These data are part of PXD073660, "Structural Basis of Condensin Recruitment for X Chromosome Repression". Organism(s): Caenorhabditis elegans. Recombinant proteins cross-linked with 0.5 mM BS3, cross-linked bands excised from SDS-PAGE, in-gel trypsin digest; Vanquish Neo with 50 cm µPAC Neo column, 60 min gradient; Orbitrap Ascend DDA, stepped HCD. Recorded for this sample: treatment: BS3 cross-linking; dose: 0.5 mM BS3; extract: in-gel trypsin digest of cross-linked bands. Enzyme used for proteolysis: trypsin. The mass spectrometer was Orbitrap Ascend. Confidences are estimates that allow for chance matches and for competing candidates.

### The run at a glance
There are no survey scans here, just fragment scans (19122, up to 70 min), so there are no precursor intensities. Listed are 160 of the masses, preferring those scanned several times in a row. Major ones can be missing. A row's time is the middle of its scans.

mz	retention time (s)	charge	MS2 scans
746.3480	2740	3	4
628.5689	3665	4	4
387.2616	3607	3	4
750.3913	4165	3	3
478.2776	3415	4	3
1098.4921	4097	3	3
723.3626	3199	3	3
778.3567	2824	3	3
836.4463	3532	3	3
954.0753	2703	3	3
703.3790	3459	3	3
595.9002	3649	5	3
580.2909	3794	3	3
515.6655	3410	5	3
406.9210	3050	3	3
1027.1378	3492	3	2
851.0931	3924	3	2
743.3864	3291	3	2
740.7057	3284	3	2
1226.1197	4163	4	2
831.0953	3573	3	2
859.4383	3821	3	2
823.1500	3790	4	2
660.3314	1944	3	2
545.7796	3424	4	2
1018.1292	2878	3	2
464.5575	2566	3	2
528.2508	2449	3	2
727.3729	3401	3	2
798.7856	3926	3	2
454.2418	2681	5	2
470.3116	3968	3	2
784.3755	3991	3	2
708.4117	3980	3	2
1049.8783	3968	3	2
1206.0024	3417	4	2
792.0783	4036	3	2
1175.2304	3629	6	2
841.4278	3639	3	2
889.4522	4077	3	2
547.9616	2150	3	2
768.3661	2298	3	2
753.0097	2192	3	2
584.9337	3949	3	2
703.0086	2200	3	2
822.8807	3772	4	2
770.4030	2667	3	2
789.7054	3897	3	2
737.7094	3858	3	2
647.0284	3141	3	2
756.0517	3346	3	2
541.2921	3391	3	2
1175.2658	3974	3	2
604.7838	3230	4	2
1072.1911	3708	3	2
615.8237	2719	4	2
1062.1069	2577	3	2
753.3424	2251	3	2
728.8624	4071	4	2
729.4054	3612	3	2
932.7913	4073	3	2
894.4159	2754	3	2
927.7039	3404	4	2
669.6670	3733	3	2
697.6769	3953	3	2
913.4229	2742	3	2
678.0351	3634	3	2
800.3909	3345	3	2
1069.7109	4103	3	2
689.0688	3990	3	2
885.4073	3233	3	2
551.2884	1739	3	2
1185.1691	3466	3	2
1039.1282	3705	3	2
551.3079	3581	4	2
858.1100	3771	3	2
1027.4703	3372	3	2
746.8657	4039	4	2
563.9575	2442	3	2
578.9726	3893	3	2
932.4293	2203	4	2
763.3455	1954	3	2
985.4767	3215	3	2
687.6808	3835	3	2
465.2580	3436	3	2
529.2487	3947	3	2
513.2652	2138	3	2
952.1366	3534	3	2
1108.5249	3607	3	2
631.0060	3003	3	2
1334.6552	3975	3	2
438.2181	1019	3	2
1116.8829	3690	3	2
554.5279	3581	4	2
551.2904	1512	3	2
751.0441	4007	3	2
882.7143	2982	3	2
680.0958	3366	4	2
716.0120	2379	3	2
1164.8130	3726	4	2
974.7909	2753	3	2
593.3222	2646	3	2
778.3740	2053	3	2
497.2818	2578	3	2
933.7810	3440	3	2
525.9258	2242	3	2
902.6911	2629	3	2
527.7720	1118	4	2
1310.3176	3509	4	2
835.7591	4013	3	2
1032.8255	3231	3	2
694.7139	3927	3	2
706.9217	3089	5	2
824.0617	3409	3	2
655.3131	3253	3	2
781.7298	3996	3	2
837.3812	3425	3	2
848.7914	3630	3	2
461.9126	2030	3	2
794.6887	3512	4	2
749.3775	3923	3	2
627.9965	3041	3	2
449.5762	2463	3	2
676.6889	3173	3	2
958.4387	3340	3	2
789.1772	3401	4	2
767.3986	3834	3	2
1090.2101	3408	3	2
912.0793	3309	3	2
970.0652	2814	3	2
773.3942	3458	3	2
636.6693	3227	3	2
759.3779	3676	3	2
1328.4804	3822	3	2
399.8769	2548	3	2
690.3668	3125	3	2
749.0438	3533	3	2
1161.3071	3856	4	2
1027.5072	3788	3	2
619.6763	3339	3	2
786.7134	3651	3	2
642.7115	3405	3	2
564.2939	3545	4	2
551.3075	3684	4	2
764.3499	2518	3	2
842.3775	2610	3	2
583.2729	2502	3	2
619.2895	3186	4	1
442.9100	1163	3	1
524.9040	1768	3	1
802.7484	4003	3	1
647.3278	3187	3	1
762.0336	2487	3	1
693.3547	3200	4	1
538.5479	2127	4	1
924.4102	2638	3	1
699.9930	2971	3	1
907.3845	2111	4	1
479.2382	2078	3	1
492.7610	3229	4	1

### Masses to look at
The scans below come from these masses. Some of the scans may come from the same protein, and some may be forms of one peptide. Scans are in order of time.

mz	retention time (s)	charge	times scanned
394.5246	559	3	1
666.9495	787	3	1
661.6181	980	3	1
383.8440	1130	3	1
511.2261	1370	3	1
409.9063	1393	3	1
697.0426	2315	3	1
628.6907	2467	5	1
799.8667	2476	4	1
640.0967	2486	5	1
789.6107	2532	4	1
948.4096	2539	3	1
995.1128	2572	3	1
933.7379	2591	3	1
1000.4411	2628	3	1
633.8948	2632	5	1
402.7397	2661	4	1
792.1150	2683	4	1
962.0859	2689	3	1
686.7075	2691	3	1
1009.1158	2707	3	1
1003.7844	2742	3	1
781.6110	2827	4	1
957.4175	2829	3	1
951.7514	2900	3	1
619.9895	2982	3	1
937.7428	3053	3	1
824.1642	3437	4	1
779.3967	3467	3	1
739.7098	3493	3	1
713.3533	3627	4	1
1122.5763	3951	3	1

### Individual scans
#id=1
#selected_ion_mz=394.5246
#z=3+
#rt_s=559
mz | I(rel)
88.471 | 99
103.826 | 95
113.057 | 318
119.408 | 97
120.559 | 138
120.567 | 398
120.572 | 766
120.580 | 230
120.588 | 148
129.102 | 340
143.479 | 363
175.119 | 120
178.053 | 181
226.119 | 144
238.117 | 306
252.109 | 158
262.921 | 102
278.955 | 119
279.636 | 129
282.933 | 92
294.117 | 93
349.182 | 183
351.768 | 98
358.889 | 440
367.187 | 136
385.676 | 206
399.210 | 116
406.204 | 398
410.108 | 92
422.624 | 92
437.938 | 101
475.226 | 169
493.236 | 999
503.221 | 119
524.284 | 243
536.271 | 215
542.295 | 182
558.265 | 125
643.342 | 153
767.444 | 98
Marked peaks:
y1 +R 175.119
y3 +SS 349.182
y4 +G 406.204
y5 +S 493.236
b5 542.295
y5-H2O 475.226
y5-H2O++ 238.117
b2-NH3 226.119
b5-H2O 524.284
What it could be:
  KNPTTM[Oxidation]SGSSR, 0.99
From: Condensin complex subunit 1 (dpy-28, Q9U2M1)

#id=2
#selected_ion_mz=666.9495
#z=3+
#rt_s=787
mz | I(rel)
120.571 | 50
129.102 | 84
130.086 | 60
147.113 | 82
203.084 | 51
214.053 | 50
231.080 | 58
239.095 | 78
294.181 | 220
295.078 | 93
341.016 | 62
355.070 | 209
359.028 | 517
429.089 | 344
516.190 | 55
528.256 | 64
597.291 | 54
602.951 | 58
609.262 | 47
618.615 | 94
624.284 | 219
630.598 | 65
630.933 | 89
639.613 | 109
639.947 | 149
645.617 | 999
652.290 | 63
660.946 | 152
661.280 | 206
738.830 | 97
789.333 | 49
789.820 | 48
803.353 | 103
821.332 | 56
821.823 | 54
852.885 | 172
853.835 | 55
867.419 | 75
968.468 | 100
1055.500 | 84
Marked peaks:
y1 +K 147.113
y2 +F 294.181
y5 +NDE 652.290
y7 +SK 867.419
y8 +T 968.468
y9 +S 1055.500
y9++ 528.256
y12++ +HM[Oxidation]H 738.830
y13++ +E 803.353
y14++ +V 852.885
b2 +MM[Dioxidation] 295.078
b8++ 516.190
y1-H2O 129.102
y1-NH3 130.086
parent-CH4SO+++ 645.617
parent-H2O+++ 660.946
parent-NH3+++ 661.280
What it could be:
  MM[Dioxidation]VEHM[Oxidation]HSTSKNDEFK, 0.55
  M[Dioxidation]MVEHM[Oxidation]HSTSKNDEFK, 0.35
Same sequence; the site is what is uncertain.
From: Condensin complex subunit 1 (dpy-28, Q9U2M1)

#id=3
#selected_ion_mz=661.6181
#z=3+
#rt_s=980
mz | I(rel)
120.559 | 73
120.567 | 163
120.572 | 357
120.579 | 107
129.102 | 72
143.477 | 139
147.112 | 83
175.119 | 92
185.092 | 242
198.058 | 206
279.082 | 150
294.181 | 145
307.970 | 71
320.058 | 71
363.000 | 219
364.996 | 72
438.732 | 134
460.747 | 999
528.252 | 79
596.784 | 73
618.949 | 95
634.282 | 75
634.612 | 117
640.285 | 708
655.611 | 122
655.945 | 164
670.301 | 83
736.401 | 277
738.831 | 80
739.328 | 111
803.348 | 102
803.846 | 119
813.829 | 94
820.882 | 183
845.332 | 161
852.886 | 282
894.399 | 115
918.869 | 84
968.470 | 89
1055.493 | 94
Marked peaks:
y1 +K 147.112
y2 +F 294.181
y8 968.470
y9 +S 1055.493
y9++ 528.252
y10++ +H 596.784
y11++ +M[Oxidation] 670.301
y12++ +H 738.831
y13++ +E 803.348
y14++ +V 852.886
b2 +M[Oxidation]M 279.082
b14++ 845.332
b15++ +F 918.869
y1-H2O 129.102
y5-H2O 634.282
y14-CH4SO++ 820.882
parent-CH4SO+++ 640.285
parent-H2O+++ 655.611
parent-NH3+++ 655.945
y12++ 13C 739.328
y13++ 13C 803.846
What it could be:
  M[Oxidation]MVEHM[Oxidation]HSTSKNDEFK, 0.50
  MM[Oxidation]VEHM[Oxidation]HSTSKNDEFK, 0.45
Same sequence; the site is what is uncertain.
From: Condensin complex subunit 1 (dpy-28, Q9U2M1)

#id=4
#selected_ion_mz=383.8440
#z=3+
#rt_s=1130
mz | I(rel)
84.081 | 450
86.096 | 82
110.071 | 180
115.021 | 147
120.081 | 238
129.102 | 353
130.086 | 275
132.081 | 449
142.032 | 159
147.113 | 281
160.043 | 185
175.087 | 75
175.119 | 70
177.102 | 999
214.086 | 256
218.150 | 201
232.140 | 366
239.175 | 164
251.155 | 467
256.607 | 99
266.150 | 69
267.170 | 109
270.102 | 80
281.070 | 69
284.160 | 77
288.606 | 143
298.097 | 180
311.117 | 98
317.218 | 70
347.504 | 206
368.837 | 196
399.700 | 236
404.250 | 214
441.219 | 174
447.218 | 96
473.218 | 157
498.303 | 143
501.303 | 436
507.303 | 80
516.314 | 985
Marked peaks:
y1 +K 147.113
y2 +A 218.150
y3 +V 317.218
y4 +S 404.250
y5 +P 501.303
y5++ 251.155
y7++ +C[Carbamidomethyl]H 399.700
y8++ +M[Oxidation] 473.218
y1-H2O 129.102
y1-NH3 130.086
y8-CH4SO++ 441.219
a1 177.102
internal PSV-H2O 266.150
internal C[Carbamidomethyl]H-CO 270.102
internal PSV 284.160
internal C[Carbamidomethyl]H 298.097
immonium K-NH3 84.081
immonium H 110.071
immonium F 120.081
What it could be:
  [Carbamidomethyl]-FM[Oxidation]C[Carbamidomethyl]HPSVAK, 0.85
From: Condensin complex subunit 1 (dpy-28, Q9U2M1)

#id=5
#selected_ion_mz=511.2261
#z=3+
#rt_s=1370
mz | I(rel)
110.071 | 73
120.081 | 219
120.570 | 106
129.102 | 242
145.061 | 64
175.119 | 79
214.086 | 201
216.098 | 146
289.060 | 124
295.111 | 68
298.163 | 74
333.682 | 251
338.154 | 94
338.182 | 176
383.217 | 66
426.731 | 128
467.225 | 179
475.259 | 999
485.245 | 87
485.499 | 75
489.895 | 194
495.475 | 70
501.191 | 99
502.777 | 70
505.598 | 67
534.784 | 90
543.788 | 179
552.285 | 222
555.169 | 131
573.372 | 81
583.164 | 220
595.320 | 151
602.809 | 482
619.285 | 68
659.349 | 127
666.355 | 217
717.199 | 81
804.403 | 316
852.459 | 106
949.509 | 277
Marked peaks:
y1 +R 175.119
y2 +Y 338.182
y3 +E 467.225
y4 +K 595.320
y4++ 298.163
y5 +A 666.355
y5++ 333.682
y6++ +V 383.217
y7 +S 852.459
y7++ 426.731
y8 +P 949.509
y8++ 475.259
y9++ +H 543.788
y10++ +C[Trioxidation] 619.285
b2 +FM[Oxidation] 295.111
b4 +C[Trioxidation]H 583.164
y9-H2O++ 534.784
a4 555.169
parent-CH4SO+++ 489.895
internal C[Trioxidation]H 289.060
immonium H 110.071
immonium F 120.081
What it could be:
  FM[Oxidation]C[Trioxidation]HPSVAKEYR, 0.90
From: Condensin complex subunit 1 (dpy-28, Q9U2M1)

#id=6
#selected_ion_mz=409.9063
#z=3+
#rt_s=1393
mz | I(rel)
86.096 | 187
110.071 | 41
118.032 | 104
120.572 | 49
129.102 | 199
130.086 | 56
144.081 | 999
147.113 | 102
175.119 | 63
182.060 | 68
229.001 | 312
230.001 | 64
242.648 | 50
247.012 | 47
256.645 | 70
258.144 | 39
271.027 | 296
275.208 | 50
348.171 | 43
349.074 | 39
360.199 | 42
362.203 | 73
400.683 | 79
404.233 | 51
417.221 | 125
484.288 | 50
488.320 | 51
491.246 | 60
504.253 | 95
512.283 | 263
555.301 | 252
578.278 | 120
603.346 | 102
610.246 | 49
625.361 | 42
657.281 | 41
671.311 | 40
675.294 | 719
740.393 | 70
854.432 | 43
Marked peaks:
y1 +K 147.113
y2 +K 275.208
y4 +NV 488.320
y5 +D 603.346
b4 512.283
b4++ 256.645
b5 +I 625.361
b6 +D 740.393
b7 +N 854.432
y1-H2O 129.102
y1-NH3 130.086
a4 484.288
parent-NH3+++ 404.233
immonium L/I 86.096
What it could be:
  [Acetyl]-LRAEIDNVKK, 0.75
From: Keratin, type II cytoskeletal 5 (KRT5, P13647, Homo sapiens) (or a close relative), a common contaminant, if the peptide is right

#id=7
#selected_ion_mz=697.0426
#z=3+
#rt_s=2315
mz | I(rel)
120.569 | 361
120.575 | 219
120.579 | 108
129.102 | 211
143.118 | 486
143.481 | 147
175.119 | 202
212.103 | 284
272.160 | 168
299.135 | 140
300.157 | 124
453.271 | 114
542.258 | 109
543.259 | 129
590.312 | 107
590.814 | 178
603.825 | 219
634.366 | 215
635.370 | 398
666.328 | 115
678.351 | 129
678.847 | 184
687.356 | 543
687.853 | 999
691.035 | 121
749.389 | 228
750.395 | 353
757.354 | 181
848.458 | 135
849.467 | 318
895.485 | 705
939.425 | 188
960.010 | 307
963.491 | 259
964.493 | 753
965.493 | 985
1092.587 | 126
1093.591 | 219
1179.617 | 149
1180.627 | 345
Marked peaks:
y17++ 895.485
y18++ +E 960.010
b2 +[Carbamidomethyl]-IE 300.157
b13++ 749.389
y1-H2O 129.102
b18-NH3++ 963.491
a1 143.118
a2 272.160
parent-H2O+++ 691.035
What it could be:
  [Carbamidomethyl]-IESEGLRKEDVAIGSSITK, 0.35
From: Condensin complex subunit 1 (dpy-28, Q9U2M1), if the peptide is right

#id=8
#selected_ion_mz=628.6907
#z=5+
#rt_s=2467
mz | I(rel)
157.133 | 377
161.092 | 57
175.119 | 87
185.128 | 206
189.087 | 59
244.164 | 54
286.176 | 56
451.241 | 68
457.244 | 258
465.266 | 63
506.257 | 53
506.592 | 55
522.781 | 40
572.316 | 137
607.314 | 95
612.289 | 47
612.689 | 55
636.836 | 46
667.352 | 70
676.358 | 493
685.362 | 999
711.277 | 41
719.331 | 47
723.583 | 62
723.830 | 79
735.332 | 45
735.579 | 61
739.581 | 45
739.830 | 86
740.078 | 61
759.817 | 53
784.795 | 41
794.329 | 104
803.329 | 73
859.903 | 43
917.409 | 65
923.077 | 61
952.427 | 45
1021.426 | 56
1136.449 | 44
Marked peaks:
y1 +R 175.119
y3++ +RR 244.164
y7++ 465.266
y8++ +D 522.781
y9++ +V 572.316
y10++ +E 636.836
y11++ +P 685.362
y11+++ 457.244
y12+++ +M[Oxidation] 506.257
y14++ +DS 859.903
y23+++ 923.077
b2 +AL 185.128
b3 +T 286.176
y11-H2O++ 676.358
b14-H2O++ 759.817
b15-H2O++ 803.329
a2 157.133
internal TS-CO 161.092
internal TS 189.087
y12+++ 13C 506.592
What it could be:
  ALTSDDDRPYADTDSM[Oxidation]PEVDLDVDRRR, 0.90
From: Chromosome condensation protein dpy-27 (dpy-27, P48996)

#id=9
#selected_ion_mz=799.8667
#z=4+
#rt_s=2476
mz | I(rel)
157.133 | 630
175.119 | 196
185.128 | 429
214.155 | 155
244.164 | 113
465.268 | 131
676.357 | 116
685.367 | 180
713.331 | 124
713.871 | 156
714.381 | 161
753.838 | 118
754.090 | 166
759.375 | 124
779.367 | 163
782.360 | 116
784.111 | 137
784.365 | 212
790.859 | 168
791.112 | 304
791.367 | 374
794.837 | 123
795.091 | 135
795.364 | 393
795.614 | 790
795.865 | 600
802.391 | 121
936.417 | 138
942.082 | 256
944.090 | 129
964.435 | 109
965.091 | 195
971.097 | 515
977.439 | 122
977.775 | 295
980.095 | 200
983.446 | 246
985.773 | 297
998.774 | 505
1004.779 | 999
Marked peaks:
y1 +R 175.119
y3++ +RR 244.164
y7++ 465.268
y11++ 685.367
y13++ +SM[Oxidation] 802.391
y23+++ 942.082
y24+++ +S 971.097
y25+++ +T 1004.779
y25++++ 753.838
b2 +AL 185.128
y11-H2O++ 676.357
a2 157.133
parent-H2O++++ 795.364
parent-NH3++++ 795.614
y25++++ 13C 754.090
parent-NH3++++ 13C 795.865
What it could be:
  ALTSDDDRPYAD[Carbamidomethyl]TDSM[Oxidation]PEVDLDVDRRR, 0.05
  ALTSDDDRPYADTD[Carbamidomethyl]SM[Oxidation]PEVDLDVDRRR, 0.05
  ALTSD[Carbamidomethyl]DDRPYADTDSM[Oxidation]PEVDLDVDRRR, 0.05
  ALTSDD[Carbamidomethyl]DRPYADTDSM[Oxidation]PEVDLDVDRRR, 0.05
Same sequence; the site is what is uncertain.
From: Chromosome condensation protein dpy-27 (dpy-27, P48996), if the peptide is right

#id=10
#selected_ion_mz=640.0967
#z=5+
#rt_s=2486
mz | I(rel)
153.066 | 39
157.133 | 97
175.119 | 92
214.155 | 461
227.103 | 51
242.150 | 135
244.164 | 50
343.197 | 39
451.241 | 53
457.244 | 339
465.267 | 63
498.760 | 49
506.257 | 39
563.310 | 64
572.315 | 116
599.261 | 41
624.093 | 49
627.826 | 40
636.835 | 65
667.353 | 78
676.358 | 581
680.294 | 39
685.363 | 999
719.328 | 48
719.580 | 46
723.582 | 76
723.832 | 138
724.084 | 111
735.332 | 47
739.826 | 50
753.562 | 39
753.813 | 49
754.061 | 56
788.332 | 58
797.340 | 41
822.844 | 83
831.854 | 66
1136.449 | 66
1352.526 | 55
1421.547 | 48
Marked peaks:
y1 +R 175.119
y3++ +RR 244.164
y7++ 465.267
y9++ +VD 572.315
y10++ +E 636.835
y11++ +P 685.363
y11+++ 457.244
y12+++ +M[Oxidation] 506.257
b2 +[Carbamidomethyl]-AL 242.150
b3 +T 343.197
b13++ 739.826
b14++ +D 797.340
y9-H2O++ 563.310
y10-H2O++ 627.826
y11-H2O++ 676.358
b12-H2O++ 680.294
b14-H2O++ 788.332
b15-H2O++ 831.854
a2 214.155
internal PE 227.103
What it could be:
  [Carbamidomethyl]-ALTSDDDRPYADTDSM[Oxidation]PEVDLDVDRRR, 0.35
From: Chromosome condensation protein dpy-27 (dpy-27, P48996), if the peptide is right

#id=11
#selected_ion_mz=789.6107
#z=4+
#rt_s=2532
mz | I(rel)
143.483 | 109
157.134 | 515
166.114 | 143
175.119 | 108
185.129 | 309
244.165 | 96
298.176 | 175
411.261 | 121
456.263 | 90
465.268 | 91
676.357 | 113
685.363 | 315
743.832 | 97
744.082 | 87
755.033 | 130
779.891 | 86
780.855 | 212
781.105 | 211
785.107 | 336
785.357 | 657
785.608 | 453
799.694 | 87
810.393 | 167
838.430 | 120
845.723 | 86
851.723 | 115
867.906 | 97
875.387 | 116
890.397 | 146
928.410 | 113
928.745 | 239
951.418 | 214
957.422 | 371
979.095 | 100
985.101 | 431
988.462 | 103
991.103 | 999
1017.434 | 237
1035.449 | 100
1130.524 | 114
Marked peaks:
y1 +R 175.119
y2++ +R 166.114
y3++ +R 244.165
y7++ 465.268
y11++ 685.363
y13++ +SM[Dioxidation] 810.393
y14++ +D 867.906
y21+++ 851.723
y23+++ +DD 928.410
y24+++ +S 957.422
y25+++ +T 991.103
b2 +AL 185.129
y7-H2O++ 456.263
y11-H2O++ 676.357
a2 157.134
parent-H2O++++ 785.107
parent-NH3++++ 785.357
parent-NH3++++ 13C 785.608
y23+++ 13C 928.745
What it could be:
  ALTSDDDRPYADTDSM[Dioxidation]PEVDLDVDRRR, 0.40
From: Chromosome condensation protein dpy-27 (dpy-27, P48996), if the peptide is right

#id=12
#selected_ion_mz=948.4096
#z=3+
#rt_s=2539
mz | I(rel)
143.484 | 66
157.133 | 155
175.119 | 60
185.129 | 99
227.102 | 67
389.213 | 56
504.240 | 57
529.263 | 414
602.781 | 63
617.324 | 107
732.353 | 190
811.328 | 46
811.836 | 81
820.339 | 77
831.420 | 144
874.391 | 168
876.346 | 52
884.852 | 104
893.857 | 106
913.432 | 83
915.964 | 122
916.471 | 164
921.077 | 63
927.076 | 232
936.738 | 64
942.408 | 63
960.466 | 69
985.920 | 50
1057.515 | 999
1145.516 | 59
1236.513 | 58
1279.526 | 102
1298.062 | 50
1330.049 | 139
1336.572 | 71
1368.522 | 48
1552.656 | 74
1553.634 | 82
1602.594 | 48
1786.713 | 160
Marked peaks:
y1 +R 175.119
y3 +VD 389.213
y4 +D 504.240
y5 +L 617.324
y6 +D 732.353
y7 +V 831.420
y8 +E 960.466
y9 +P 1057.515
y9++ 529.263
y10++ +M[Oxidation] 602.781
y22++ 1279.526
y23++ +T 1330.049
b2 +AL 185.129
b8 874.391
b12 1336.572
b15++ +TDS 820.339
b16 +M[Oxidation] 1786.713
b16++ 893.857
b15-H2O++ 811.328
b16-H2O++ 884.852
a2 157.133
parent-CH4SO+++ 927.076
parent-H2O+++ 942.408
internal PE 227.102
b15-H2O++ 13C 811.836
What it could be:
  ALTSDDDRP[Oxidation]YADTDSM[Oxidation]PEVDLDVDR, 0.70
From: Chromosome condensation protein dpy-27 (dpy-27, P48996), if the peptide is right

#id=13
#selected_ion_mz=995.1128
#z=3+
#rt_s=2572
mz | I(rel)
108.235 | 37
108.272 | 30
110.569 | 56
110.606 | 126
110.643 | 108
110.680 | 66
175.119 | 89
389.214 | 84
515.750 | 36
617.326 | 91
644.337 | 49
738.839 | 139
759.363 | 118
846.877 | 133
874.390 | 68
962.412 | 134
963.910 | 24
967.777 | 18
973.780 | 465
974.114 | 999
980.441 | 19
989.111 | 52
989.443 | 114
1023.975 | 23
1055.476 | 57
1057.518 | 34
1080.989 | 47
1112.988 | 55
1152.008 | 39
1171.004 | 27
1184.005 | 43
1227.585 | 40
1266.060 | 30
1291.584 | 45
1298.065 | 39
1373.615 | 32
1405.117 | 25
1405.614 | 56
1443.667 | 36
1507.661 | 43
Marked peaks:
y1 +R 175.119
y3 +VD 389.214
y5 +LD 617.326
y9 1057.518
y11 +SM[Oxidation] 1291.584
y13 +TD 1507.661
y18++ 1055.476
y19++ +D 1112.988
b6 644.337
b7 +D 759.363
b8 +D 874.390
b9++ +R 515.750
b13++ 738.839
b15++ +TD 846.877
b17++ +SM[Oxidation] 963.910
b21++ 1184.005
b23++ +LD 1298.065
b25++ +VD 1405.117
y11-CH4SO 1227.585
y13-CH4SO 1443.667
y19-CH4SO++ 1080.989
y25-NH3++ 1405.614
parent-CH4SO+++ 973.780
parent-H2O+++ 989.111
parent-NH3+++ 989.443
parent-CH4SO+++ 13C 974.114
What it could be:
  RALTSDDDRPYADTDSM[Oxidation]PEVDLDVDR, 0.90
From: Chromosome condensation protein dpy-27 (dpy-27, P48996)

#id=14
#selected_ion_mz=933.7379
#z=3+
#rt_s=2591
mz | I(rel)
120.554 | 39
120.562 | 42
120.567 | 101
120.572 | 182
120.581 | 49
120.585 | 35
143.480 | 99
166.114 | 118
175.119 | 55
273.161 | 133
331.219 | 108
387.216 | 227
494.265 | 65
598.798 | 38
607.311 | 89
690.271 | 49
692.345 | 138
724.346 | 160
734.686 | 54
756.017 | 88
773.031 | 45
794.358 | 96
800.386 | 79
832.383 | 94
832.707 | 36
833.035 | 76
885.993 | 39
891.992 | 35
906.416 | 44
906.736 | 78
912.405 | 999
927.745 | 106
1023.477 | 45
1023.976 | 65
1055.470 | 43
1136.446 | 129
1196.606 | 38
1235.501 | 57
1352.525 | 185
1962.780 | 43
Marked peaks:
y1 +R 175.119
y2 +R 331.219
y2++ 166.114
y4++ +VD 273.161
y6++ +LD 387.216
y8++ +VD 494.265
y10++ +PE 607.311
y12++ +SM[Oxidation] 724.346
y14++ +TD 832.383
y18++ 1055.470
y21+++ +DDR 832.707
b6 690.271
b10 1136.446
b12 +TD 1352.525
y10-NH3++ 598.798
y12-CH4SO++ 692.345
y14-CH4SO++ 800.386
y18-CH4SO++ 1023.477
b18-CH4SO 1962.780
parent-CH4SO+++ 912.405
y21+++ 13C 833.035
y18-CH4SO++ 13C 1023.976
What it could be:
  TSDDDRPYADTDSM[Oxidation]PEVDLDVDRR, 0.90
From: Chromosome condensation protein dpy-27 (dpy-27, P48996)

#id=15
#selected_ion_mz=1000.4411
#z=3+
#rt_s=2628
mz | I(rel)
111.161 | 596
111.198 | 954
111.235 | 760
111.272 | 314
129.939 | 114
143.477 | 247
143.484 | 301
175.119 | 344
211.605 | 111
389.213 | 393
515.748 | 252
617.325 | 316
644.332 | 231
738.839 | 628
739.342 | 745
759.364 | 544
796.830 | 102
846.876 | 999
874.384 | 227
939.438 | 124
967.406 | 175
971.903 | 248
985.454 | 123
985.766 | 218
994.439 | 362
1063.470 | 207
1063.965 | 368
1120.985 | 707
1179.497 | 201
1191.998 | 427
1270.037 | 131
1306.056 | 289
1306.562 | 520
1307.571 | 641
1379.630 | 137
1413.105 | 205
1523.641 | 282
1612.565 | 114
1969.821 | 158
Marked peaks:
y1 +R 175.119
y3 +VD 389.213
y5 +LD 617.325
y11 1307.571
y13 +TD 1523.641
y17 1969.821
y18++ +R 1063.470
y19++ +D 1120.985
b6 644.332
b7 +D 759.364
b8 +D 874.384
b9++ +R 515.748
b13++ 738.839
b15++ +TD 846.876
b17++ +SM[Dioxidation] 971.903
b21++ 1191.998
b23++ +LD 1306.056
b25++ +VD 1413.105
parent-H2O+++ 994.439
b13++ 13C 739.342
y18++ 13C 1063.965
b23++ 13C 1306.562
What it could be:
  RALTSDDDRPYADTDSM[Dioxidation]PEVDLDVDR, 0.40
From: Chromosome condensation protein dpy-27 (dpy-27, P48996), if the peptide is right

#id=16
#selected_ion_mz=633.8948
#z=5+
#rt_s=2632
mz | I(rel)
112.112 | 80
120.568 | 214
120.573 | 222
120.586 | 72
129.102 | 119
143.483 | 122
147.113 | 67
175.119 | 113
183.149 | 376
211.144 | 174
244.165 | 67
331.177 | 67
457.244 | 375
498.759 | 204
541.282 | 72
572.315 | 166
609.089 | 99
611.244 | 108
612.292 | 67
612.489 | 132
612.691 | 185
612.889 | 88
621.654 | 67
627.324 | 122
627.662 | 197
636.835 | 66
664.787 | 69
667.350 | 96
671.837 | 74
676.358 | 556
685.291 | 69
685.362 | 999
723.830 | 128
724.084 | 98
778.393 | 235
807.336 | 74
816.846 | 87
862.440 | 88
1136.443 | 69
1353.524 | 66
Marked peaks:
y1 +R 175.119
y3++ +RR 244.165
y9++ 572.315
y10++ +E 636.835
y11++ +P 685.362
y11+++ 457.244
b2 +[Delta:H(2)C(2)]-AL 211.144
y11-H2O++ 676.358
b12-H2O++ 664.787
a2 183.149
What it could be:
  [Delta:H(2)C(2)]-ALTSDDDRPYADTDSM[Oxidation]PEVDLDVDRRR, 0.35
From: Chromosome condensation protein dpy-27 (dpy-27, P48996), if the peptide is right

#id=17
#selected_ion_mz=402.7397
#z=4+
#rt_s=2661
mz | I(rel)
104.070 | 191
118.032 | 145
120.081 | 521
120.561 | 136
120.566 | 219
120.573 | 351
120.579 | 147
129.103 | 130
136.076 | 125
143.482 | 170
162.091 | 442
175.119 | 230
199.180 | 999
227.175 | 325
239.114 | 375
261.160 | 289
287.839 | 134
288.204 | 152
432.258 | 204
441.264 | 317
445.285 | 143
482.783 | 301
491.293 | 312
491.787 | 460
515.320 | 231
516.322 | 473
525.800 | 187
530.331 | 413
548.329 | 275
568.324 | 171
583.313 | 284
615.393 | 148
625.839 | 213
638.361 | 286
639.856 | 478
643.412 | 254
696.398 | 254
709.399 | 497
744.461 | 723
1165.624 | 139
Marked peaks: -
What it could be: no confident match

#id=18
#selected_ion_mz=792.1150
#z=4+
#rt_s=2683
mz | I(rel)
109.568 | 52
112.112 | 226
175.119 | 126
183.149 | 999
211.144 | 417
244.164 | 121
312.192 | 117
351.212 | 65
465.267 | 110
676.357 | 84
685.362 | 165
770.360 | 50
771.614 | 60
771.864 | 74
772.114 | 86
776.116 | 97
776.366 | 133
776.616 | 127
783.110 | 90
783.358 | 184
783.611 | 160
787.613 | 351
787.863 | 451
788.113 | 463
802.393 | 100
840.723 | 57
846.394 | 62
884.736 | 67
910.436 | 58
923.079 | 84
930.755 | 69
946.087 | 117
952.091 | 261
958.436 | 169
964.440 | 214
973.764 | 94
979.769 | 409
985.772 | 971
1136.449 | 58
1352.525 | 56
Marked peaks:
y1 +R 175.119
y3++ +RR 244.164
y5++ +VD 351.212
y7++ +LD 465.267
y11++ 685.362
y13++ +SM[Oxidation] 802.393
y15++ +TD 910.436
y21+++ 846.394
y22+++ +D 884.736
y23+++ +D 923.079
y24+++ +S 952.091
y25+++ +T 985.772
b2 +[Delta:H(2)C(2)]-AL 211.144
b3 +T 312.192
y11-H2O++ 676.357
a2 183.149
parent-CH4SO++++ 776.116
parent-H2O++++ 787.613
parent-NH3++++ 787.863
parent-CH4SO++++ 13C 776.366
parent-CH4SO++++ 13C2 776.616
parent-NH3++++ 13C 788.113
What it could be:
  [Delta:H(2)C(2)]-ALTSDDDRPYADTDSM[Oxidation]PEVDLDVDRRR, 0.40
From: Chromosome condensation protein dpy-27 (dpy-27, P48996), if the peptide is right

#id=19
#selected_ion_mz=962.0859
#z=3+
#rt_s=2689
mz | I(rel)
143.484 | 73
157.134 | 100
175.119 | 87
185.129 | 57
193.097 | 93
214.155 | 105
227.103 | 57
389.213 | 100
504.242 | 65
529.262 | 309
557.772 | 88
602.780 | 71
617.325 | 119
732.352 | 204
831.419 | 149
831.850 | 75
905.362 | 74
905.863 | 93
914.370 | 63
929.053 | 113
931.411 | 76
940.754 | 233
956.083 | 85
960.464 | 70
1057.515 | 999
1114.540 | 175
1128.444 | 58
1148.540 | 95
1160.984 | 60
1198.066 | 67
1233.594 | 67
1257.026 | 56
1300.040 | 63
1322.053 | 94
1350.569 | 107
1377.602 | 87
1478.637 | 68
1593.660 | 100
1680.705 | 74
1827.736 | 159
Marked peaks:
y1 +R 175.119
y3 +VD 389.213
y4 +D 504.242
y5 +L 617.325
y6 +D 732.352
y7 +V 831.419
y8 +E 960.464
y9 +P 1057.515
y9++ 529.262
y10++ +M[Oxidation] 602.780
y22++ 1300.040
y23++ +T 1350.569
b2 +AL 185.129
b8 931.411
b12 1377.602
b13 +T 1478.637
b14 +D 1593.660
b15 +S 1680.705
b16 +M[Oxidation] 1827.736
b16++ 914.370
b15-H2O++ 831.850
b16-H2O++ 905.362
b16-NH3++ 905.863
a2 157.134
parent-CH4SO+++ 940.754
parent-H2O+++ 956.083
internal PE 227.103
What it could be:
  ALTSDDD[Carbamidomethyl]RPYADTDSM[Oxidation]PEVDLDVDR, 0.25
  ALTSD[Carbamidomethyl]DDRPYADTDSM[Oxidation]PEVDLDVDR, 0.25
  ALTSDD[Carbamidomethyl]DRPYADTDSM[Oxidation]PEVDLDVDR, 0.25
Same sequence; the site is what is uncertain.
From: Chromosome condensation protein dpy-27 (dpy-27, P48996), if the peptide is right

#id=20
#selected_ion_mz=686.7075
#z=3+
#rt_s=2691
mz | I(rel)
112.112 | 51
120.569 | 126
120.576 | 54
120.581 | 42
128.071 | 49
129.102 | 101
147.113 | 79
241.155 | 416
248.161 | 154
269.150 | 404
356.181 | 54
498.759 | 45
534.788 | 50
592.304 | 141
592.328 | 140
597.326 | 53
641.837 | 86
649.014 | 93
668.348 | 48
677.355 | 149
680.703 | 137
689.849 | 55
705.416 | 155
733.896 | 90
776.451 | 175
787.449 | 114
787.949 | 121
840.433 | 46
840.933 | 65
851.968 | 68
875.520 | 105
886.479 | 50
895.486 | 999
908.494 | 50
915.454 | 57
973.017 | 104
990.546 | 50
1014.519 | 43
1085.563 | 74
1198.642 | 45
Marked peaks:
y1 +K 147.113
y2 +T 248.161
y6 592.328
y7 +I 705.416
y8 +A 776.451
y9 +V 875.520
y10 +D 990.546
y15++ 787.449
y16++ +E 851.968
y17++ +S 895.486
y17+++ 597.326
b2 +[Delta:H(2)C(2)]-IE 269.150
b3 +S 356.181
b9++ 534.788
b10++ +D 592.304
b11++ +V 641.837
b12++ +A 677.355
b13++ +I 733.896
y1-H2O 129.102
y17-H2O++ 886.479
b12-H2O++ 668.348
b16-H2O++ 840.433
b16-NH3++ 840.933
a1 112.112
a2 241.155
parent-H2O+++ 680.703
y15++ 13C 787.949
What it could be:
  [Delta:H(2)C(2)]-IESEGLRKEDVAIGSSITK, 0.50
From: Condensin complex subunit 1 (dpy-28, Q9U2M1), if the peptide is right

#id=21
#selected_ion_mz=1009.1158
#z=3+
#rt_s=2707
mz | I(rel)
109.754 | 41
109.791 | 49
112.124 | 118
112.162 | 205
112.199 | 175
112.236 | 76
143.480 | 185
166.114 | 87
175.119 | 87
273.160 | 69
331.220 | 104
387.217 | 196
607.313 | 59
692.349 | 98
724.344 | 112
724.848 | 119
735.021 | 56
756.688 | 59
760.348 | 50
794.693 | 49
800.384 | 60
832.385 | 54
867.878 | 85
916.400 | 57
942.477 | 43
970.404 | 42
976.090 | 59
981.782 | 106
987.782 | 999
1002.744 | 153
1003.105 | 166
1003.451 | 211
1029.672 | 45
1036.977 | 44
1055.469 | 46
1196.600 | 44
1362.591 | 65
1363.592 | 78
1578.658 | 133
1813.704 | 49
Marked peaks:
y1 +R 175.119
y2 +R 331.220
y2++ 166.114
y4++ +VD 273.160
y6++ +LD 387.217
y10++ 607.313
y12++ +SM[Oxidation] 724.344
y14++ +TD 832.385
y18++ 1055.469
b8 916.400
b12 1362.591
b14 +TD 1578.658
y10-NH3 1196.600
y12-CH4SO++ 692.349
y14-CH4SO++ 800.384
parent-CH4SO+++ 987.782
parent-H2O+++ 1003.105
y12++ 13C 724.848
b12 13C 1363.592
What it could be:
  [Acetyl]-ALTSDDDRPYADTDSM[Oxidation]PEVDLDVDRR, 0.35
From: Chromosome condensation protein dpy-27 (dpy-27, P48996), if the peptide is right

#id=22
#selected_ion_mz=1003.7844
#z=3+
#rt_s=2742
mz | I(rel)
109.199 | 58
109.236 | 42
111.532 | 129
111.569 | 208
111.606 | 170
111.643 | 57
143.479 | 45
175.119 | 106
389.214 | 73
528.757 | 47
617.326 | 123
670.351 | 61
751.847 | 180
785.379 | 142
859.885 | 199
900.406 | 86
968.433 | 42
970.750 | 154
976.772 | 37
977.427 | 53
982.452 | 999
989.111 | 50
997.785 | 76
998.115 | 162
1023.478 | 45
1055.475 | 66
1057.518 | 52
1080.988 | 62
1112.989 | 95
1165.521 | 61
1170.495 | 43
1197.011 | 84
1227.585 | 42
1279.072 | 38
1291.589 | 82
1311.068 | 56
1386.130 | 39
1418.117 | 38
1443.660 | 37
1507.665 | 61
Marked peaks:
y1 +R 175.119
y3 +VD 389.214
y5 +LD 617.326
y9 1057.518
y11 +SM[Oxidation] 1291.589
y13 +TD 1507.665
y17++ 977.427
y18++ +R 1055.475
y19++ +D 1112.989
y20++ +D 1170.495
b6 670.351
b7 +D 785.379
b8 +D 900.406
b9++ +R 528.757
b13++ 751.847
b15++ +TD 859.885
b21++ 1197.011
b23++ +LD 1311.068
b25++ +VD 1418.117
y11-CH4SO 1227.585
y13-CH4SO 1443.660
y18-CH4SO++ 1023.478
y19-CH4SO++ 1080.988
parent-CH4SO+++ 982.452
parent-H2O+++ 997.785
parent-NH3+++ 998.115
What it could be:
  [Delta:H(2)C(2)]-RALTSDDDRPYADTDSM[Oxidation]PEVDLDVDR, 0.30
From: Chromosome condensation protein dpy-27 (dpy-27, P48996), if the peptide is right

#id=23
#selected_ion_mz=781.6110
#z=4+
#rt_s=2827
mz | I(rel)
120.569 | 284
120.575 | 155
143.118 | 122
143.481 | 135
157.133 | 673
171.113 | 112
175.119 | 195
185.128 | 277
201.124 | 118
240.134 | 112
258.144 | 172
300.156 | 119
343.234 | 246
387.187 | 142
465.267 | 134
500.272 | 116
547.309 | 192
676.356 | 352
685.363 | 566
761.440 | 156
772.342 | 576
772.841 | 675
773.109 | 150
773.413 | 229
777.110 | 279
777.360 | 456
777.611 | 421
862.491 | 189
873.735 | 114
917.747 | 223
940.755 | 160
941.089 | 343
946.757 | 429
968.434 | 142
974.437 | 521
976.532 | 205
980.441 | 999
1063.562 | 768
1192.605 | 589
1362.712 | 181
Relative to scan 8, the neutral mass is about 16.00 Da lighter. Recurring here: scan 8's b2, y1, y7++ and y11++. Shifted by that mass, divided by the ion's charge: scan 8's y23+++ to 917.747.
Marked peaks:
y1 +R 175.119
y7++ 465.267
y11++ 685.363
y23+++ 917.747
y24+++ +S 946.757
y25+++ +T 980.441
b2 +AL 185.128
y11-H2O++ 676.356
a2 157.133
parent-H2O++++ 777.110
parent-NH3++++ 777.360
parent-NH3++++ 13C 777.611
What it could be:
  ALTSDDDRPYADTDSMPEVDLDVDRRR, 0.60
From: Chromosome condensation protein dpy-27 (dpy-27, P48996), if the peptide is right

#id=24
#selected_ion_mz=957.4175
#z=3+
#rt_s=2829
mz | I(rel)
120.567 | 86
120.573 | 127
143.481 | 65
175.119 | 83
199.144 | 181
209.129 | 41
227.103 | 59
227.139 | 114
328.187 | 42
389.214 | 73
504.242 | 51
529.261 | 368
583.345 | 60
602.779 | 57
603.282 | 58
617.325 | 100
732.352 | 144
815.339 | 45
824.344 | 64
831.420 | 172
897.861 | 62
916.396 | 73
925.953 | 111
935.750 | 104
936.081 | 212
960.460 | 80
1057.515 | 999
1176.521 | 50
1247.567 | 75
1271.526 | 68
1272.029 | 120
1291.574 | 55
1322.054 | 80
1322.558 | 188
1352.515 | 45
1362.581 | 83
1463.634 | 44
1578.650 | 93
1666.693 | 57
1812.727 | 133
Relative to scan 13, this peptide measures about 113.09 Da lighter. Recurring here: that scan's y1, y3, y5, y9 and y11.
Marked peaks:
y1 +R 175.119
y3 +VD 389.214
y4 +D 504.242
y5 +L 617.325
y6 +D 732.352
y7 +V 831.420
y8 +E 960.460
y9 +P 1057.515
y9++ 529.261
y10++ +M[Oxidation] 602.779
y11 +S 1291.574
y22++ 1271.526
y23++ +T 1322.054
b15 1666.693
parent-CH4SO+++ 936.081
internal PE 227.103
internal VDL 328.187
y10++ 13C 603.282
y22++ 13C 1272.029
y23++ 13C 1322.558
What it could be:
  [Carbamyl]-ALTSDDDRPYADTDSM[Oxidation]PEVDLDVDR, 0.85
From: Chromosome condensation protein dpy-27 (dpy-27, P48996)

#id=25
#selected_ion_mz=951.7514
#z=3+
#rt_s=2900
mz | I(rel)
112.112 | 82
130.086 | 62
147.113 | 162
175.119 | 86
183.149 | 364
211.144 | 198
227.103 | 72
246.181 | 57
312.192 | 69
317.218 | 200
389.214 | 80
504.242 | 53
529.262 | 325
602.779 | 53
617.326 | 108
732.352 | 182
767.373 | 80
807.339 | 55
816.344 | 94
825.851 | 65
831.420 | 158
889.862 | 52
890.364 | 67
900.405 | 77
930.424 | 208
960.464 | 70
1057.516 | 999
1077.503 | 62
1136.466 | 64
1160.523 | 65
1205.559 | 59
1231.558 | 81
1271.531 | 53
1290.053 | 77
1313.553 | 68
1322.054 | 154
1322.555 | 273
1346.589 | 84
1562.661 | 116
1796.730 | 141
Against scan 24, this peptide measures about 17.00 Da lighter. The peaks in common include that scan's y6, y7, y8, y9, y9++, y10++, y22++ and y23++.
Marked peaks:
y1 +R 175.119
y3 +VD 389.214
y4 +D 504.242
y5 +L 617.326
y6 +D 732.352
y7 +V 831.420
y8 +E 960.464
y9 +P 1057.516
y9++ 529.262
y10++ +M[Oxidation] 602.779
y22++ 1271.531
y23++ +T 1322.054
b2 +[Delta:H(2)C(2)]-AL 211.144
b3 +T 312.192
b8 900.405
b10 +PY 1160.523
b11 +A 1231.558
b12 +D 1346.589
b14 +TD 1562.661
b16 +SM[Oxidation] 1796.730
y23-CH4SO++ 1290.053
b15-H2O++ 816.344
b16-H2O++ 889.862
a2 183.149
internal PE 227.103
b16-H2O++ 13C 890.364
y23++ 13C 1322.555
What it could be:
  [Delta:H(2)C(2)]-ALTSDDDRPYADTDSM[Oxidation]PEVDLDVDR, 0.80
From: Chromosome condensation protein dpy-27 (dpy-27, P48996), if the peptide is right

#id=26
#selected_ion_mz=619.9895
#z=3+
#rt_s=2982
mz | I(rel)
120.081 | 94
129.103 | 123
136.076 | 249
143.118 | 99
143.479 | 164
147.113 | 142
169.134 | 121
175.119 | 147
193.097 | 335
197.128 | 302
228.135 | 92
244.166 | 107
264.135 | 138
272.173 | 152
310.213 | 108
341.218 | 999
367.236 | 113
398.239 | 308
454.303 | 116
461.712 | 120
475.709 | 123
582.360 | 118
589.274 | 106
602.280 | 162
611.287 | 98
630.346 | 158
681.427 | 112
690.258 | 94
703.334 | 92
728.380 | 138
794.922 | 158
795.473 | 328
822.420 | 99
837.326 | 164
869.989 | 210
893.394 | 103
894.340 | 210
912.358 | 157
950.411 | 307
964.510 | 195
Marked peaks:
y1 +K 147.113
y2 +P 244.166
y3 +P 341.218
y4 +I 454.303
y5 +Q 582.360
y6 +V 681.427
y7 +N 795.473
y7++ 398.239
b6 837.326
b7 +L 950.411
b7++ 475.709
b9++ +LN 589.274
y1-H2O 129.103
a1 193.097
internal LN 228.135
immonium Y 136.076
What it could be:
  [Carbamidomethyl]-YDEKEDLLNVQIPPK, 0.25
  YDEK[Carbamidomethyl]EDLLNVQIPPK, 0.20
  YD[Carbamidomethyl]EKEDLLNVQIPPK, 0.10
  YDEKED[Carbamidomethyl]LLNVQIPPK, 0.10
Same sequence; the site is what is uncertain.
From: Chromosome condensation protein dpy-27 (dpy-27, P48996), if the peptide is right

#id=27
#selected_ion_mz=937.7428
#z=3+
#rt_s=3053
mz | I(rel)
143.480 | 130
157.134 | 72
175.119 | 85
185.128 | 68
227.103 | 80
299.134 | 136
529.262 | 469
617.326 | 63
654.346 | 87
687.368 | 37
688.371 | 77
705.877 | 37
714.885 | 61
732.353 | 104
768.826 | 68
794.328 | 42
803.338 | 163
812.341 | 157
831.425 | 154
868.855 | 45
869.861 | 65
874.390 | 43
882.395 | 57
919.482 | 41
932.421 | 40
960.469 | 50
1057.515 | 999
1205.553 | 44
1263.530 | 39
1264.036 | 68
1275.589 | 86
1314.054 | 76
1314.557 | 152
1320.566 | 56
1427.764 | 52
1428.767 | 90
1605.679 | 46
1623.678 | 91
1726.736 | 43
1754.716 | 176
Against scan 24, the neutral mass is about 59.02 Da lighter. The peaks in common include scan 24's y1, y5, y6, y7, y8, y9 and y9++.
Marked peaks:
y1 +R 175.119
y5 617.326
y6 +D 732.353
y7 +V 831.425
y8 +E 960.469
y9 +P 1057.515
y9++ 529.262
y11 +SM 1275.589
y22++ 1263.530
y23++ +T 1314.054
b2 +AL 185.128
b8 874.390
b11 +PYA 1205.553
b12 +D 1320.566
b14++ +TD 768.826
b15 +S 1623.678
b15++ 812.341
b16 +M 1754.716
b15-H2O 1605.679
b15-H2O++ 803.338
b16-H2O++ 868.855
a2 157.134
internal PE 227.103
y22++ 13C 1264.036
y23++ 13C 1314.557
What it could be:
  ALTSDDDRPYADTDSMPEVDLDVDR, 0.99
From: Chromosome condensation protein dpy-27 (dpy-27, P48996)

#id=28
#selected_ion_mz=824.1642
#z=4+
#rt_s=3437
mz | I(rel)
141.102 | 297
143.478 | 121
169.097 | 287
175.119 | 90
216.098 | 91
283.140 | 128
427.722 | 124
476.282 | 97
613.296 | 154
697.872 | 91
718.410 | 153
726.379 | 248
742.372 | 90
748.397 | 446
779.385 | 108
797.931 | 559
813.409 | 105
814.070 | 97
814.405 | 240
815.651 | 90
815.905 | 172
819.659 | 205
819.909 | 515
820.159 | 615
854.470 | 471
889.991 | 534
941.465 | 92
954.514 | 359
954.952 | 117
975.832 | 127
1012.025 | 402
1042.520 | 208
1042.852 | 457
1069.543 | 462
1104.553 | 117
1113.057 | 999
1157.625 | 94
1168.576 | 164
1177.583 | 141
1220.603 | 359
Marked peaks: -
What it could be: not identified

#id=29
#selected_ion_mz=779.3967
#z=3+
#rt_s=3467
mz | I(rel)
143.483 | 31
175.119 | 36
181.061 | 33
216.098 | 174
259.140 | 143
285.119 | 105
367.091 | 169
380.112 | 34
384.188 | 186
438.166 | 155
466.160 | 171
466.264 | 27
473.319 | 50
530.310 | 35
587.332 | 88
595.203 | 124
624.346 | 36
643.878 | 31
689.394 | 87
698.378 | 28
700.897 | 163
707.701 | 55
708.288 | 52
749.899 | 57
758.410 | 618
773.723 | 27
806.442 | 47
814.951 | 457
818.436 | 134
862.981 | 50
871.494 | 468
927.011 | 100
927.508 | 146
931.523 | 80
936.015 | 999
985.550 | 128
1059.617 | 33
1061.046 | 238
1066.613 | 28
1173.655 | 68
Marked peaks:
y4 473.319
y6 +SE 689.394
y7 +E 818.436
y8 +I 931.523
y8++ 466.264
y9 +K 1059.617
y9++ 530.310
y10 +N 1173.655
y10++ 587.332
y11++ +I 643.878
y12++ +N 700.897
y13++ +D 758.410
y14++ +I 814.951
y15++ +L 871.494
y16++ +E 936.015
y17++ +V 985.550
y18++ +C[Trioxidation] 1061.046
y18+++ 707.701
b2 +SQ 216.098
b3 +C[Trioxidation] 367.091
b4 +V 466.160
b5 +E 595.203
b6 +L 708.288
y13-NH3++ 749.899
y14-NH3++ 806.442
y15-NH3++ 862.981
y16-H2O++ 927.011
y16-NH3++ 927.508
a4 438.166
parent-NH3+++ 773.723
internal C[Trioxidation]VE 380.112
What it could be:
  SQC[Trioxidation]VELIDNINKIESEGLRK, 0.90
From: Condensin complex subunit 1 (dpy-28, Q9U2M1)

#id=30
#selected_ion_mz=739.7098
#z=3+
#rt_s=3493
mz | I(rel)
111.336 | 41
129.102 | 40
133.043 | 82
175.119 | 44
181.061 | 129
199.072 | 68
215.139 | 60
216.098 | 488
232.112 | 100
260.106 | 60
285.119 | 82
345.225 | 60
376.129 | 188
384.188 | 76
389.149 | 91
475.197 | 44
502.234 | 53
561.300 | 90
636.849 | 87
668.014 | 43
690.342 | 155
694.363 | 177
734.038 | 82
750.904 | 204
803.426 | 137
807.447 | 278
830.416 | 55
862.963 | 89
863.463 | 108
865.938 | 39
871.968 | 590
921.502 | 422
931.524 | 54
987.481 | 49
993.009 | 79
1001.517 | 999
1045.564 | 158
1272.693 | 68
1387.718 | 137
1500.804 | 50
Compared with scan 29, this peptide measures about 119.06 Da lighter. Recurring here: scan 29's b2. Shifted by that mass, divided by the ion's charge: that scan's y18++ to 1001.517 (y17++ here), y18+++ to 668.014 (y17+++ here).
Marked peaks:
y1 +R 175.119
y3 +GL 345.225
y5 +SE 561.300
y6 +E 690.342
y7 +I 803.426
y8 +K 931.524
y9 +N 1045.564
y11 +NI 1272.693
y11++ 636.849
y12 +D 1387.718
y12++ 694.363
y13 +I 1500.804
y13++ 750.904
y14++ +L 807.447
y15++ +E 871.968
y16++ +V 921.502
y17++ +C[Carbamidomethyl] 1001.517
y17+++ 668.014
b2 +SQ 216.098
b3 +C[Carbamidomethyl] 376.129
b4 +V 475.197
b7 +ELI 830.416
y15-H2O++ 862.963
y15-NH3++ 863.463
y17-NH3++ 993.009
b2-NH3 199.072
parent-NH3+++ 734.038
internal C[Carbamidomethyl]V-CO 232.112
internal C[Carbamidomethyl]V 260.106
internal C[Carbamidomethyl]VE 389.149
internal C[Carbamidomethyl]VEL 502.234
immonium C(cam) 133.043
What it could be:
  SQC[Carbamidomethyl]VELIDNINKIESEGLR, 0.99
From: Condensin complex subunit 1 (dpy-28, Q9U2M1)

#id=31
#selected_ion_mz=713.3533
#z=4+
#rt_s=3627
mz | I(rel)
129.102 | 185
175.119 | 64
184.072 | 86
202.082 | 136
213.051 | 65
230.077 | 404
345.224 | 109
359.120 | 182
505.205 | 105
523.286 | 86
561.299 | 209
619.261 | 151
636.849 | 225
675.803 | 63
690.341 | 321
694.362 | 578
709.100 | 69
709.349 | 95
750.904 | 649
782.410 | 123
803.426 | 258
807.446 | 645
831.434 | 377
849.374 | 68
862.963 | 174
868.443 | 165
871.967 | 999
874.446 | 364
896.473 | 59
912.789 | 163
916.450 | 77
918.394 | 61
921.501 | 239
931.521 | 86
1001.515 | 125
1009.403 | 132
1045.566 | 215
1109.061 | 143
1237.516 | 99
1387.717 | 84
Relative to scan 30, this peptide measures about 633.28 Da heavier. The peaks in common include scan 30's y11++, y12, y12++, y13++, y14++, y15++, y16++ and y17++. Shifted by that mass: that scan's b2 to 849.374 (b7 here), b3 to 1009.403 (b8 here).
Marked peaks:
y1 +R 175.119
y3 +GL 345.224
y5 +SE 561.299
y6 +E 690.341
y7 +I 803.426
y8 +K 931.521
y9 +N 1045.566
y9++ 523.286
y11++ +NI 636.849
y12 +D 1387.717
y12++ 694.362
y13++ +I 750.904
y14++ +L 807.446
y15++ +E 871.967
y16++ +V 921.501
y17++ +C[Carbamidomethyl] 1001.515
y19++ +SQ 1109.061
y20+++ +K 782.410
y21+++ +F 831.434
y22+++ +E 874.446
y23+++ +D 912.789
b2 +ND 230.077
b3 +E 359.120
b7 849.374
b8 +C[Carbamidomethyl] 1009.403
b8++ 505.205
b10 +VE 1237.516
b10++ 619.261
b11++ +L 675.803
y15-H2O++ 862.963
b2-NH3 213.051
a2 202.082
parent-NH3++++ 709.100
parent-NH3++++ 13C 709.349
What it could be:
  NDEFKSQC[Carbamidomethyl]VELIDNINKIESEGLR, 0.99
From: Condensin complex subunit 1 (dpy-28, Q9U2M1)

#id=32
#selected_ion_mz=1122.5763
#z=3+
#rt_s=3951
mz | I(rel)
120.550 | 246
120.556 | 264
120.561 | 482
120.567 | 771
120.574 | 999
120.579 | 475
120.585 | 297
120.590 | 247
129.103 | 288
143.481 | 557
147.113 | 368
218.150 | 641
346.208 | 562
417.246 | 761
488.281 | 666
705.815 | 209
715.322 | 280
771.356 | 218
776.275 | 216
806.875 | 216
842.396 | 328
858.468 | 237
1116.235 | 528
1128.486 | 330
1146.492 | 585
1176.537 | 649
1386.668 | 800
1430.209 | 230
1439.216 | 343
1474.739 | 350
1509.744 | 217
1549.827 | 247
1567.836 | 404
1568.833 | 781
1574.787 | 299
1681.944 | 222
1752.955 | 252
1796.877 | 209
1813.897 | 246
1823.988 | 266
Marked peaks: -
What it could be: no confident match

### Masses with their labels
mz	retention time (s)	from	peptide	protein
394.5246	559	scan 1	KNPTTM[Oxidation]SGSSR	dpy-28
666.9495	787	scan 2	MM[Dioxidation]VEHM[Oxidation]HSTSKNDEFK (site uncertain)	dpy-28
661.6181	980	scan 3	M[Oxidation]MVEHM[Oxidation]HSTSKNDEFK (site uncertain)	dpy-28
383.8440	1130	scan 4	[Carbamidomethyl]-FM[Oxidation]C[Carbamidomethyl]HPSVAK	dpy-28
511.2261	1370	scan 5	FM[Oxidation]C[Trioxidation]HPSVAKEYR	dpy-28
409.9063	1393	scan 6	[Acetyl]-LRAEIDNVKK (uncertain)	KRT5 of Homo sapiens (or a close relative), a contaminant, if the peptide is right
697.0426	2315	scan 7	[Carbamidomethyl]-IESEGLRKEDVAIGSSITK (only a guess)	dpy-28, if the peptide is right
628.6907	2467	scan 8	ALTSDDDRPYADTDSM[Oxidation]PEVDLDVDRRR	dpy-27
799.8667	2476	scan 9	ALTSDDDRPYAD[Carbamidomethyl]TDSM[Oxidation]PEVDLDVDRRR (only a guess)	dpy-27, if the peptide is right
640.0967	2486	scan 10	[Carbamidomethyl]-ALTSDDDRPYADTDSM[Oxidation]PEVDLDVDRRR (only a guess)	dpy-27, if the peptide is right
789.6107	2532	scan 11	ALTSDDDRPYADTDSM[Dioxidation]PEVDLDVDRRR (only a guess)	dpy-27, if the peptide is right
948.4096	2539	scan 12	ALTSDDDRP[Oxidation]YADTDSM[Oxidation]PEVDLDVDR (uncertain)	dpy-27, if the peptide is right
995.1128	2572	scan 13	RALTSDDDRPYADTDSM[Oxidation]PEVDLDVDR	dpy-27
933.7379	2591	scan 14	TSDDDRPYADTDSM[Oxidation]PEVDLDVDRR	dpy-27
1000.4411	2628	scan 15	RALTSDDDRPYADTDSM[Dioxidation]PEVDLDVDR (only a guess)	dpy-27, if the peptide is right
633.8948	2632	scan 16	[Delta:H(2)C(2)]-ALTSDDDRPYADTDSM[Oxidation]PEVDLDVDRRR (only a guess)	dpy-27, if the peptide is right
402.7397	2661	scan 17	not assigned	-
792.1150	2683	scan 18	[Delta:H(2)C(2)]-ALTSDDDRPYADTDSM[Oxidation]PEVDLDVDRRR (only a guess)	dpy-27, if the peptide is right
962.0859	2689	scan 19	ALTSDDD[Carbamidomethyl]RPYADTDSM[Oxidation]PEVDLDVDR (only a guess)	dpy-27, if the peptide is right
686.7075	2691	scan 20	[Delta:H(2)C(2)]-IESEGLRKEDVAIGSSITK (uncertain)	dpy-28, if the peptide is right
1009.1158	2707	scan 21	[Acetyl]-ALTSDDDRPYADTDSM[Oxidation]PEVDLDVDRR (only a guess)	dpy-27, if the peptide is right
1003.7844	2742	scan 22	[Delta:H(2)C(2)]-RALTSDDDRPYADTDSM[Oxidation]PEVDLDVDR (only a guess)	dpy-27, if the peptide is right
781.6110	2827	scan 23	ALTSDDDRPYADTDSMPEVDLDVDRRR (uncertain)	dpy-27, if the peptide is right
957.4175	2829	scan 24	[Carbamyl]-ALTSDDDRPYADTDSM[Oxidation]PEVDLDVDR	dpy-27
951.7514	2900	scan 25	[Delta:H(2)C(2)]-ALTSDDDRPYADTDSM[Oxidation]PEVDLDVDR (uncertain)	dpy-27, if the peptide is right
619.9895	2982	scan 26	[Carbamidomethyl]-YDEKEDLLNVQIPPK (only a guess)	dpy-27, if the peptide is right
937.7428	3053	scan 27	ALTSDDDRPYADTDSMPEVDLDVDR	dpy-27
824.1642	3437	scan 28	not assigned	-
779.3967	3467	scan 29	SQC[Trioxidation]VELIDNINKIESEGLRK	dpy-28
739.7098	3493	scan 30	SQC[Carbamidomethyl]VELIDNINKIESEGLR	dpy-28
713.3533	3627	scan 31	NDEFKSQC[Carbamidomethyl]VELIDNINKIESEGLR	dpy-28
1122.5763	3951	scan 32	not assigned	-

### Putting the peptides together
- Scans 1, 2, 3, 4, 5, 29, 30 and 31: 7 peptides of Condensin complex subunit 1 (dpy-28, Q9U2M1). These scans cover residues 1365-1412 and 1430-1440 of its 1499 residues. Scans 7 and 20 may belong here too.
- Scans 8, 13, 14, 24 and 27: 4 peptides of Chromosome condensation protein dpy-27 (dpy-27, P48996). These scans cover residues 7-34 of its 1469 residues. Scans 9, 10, 11, 12, 15, 16, 18, 19, 21, 22, 23, 25 and 26 may belong here too.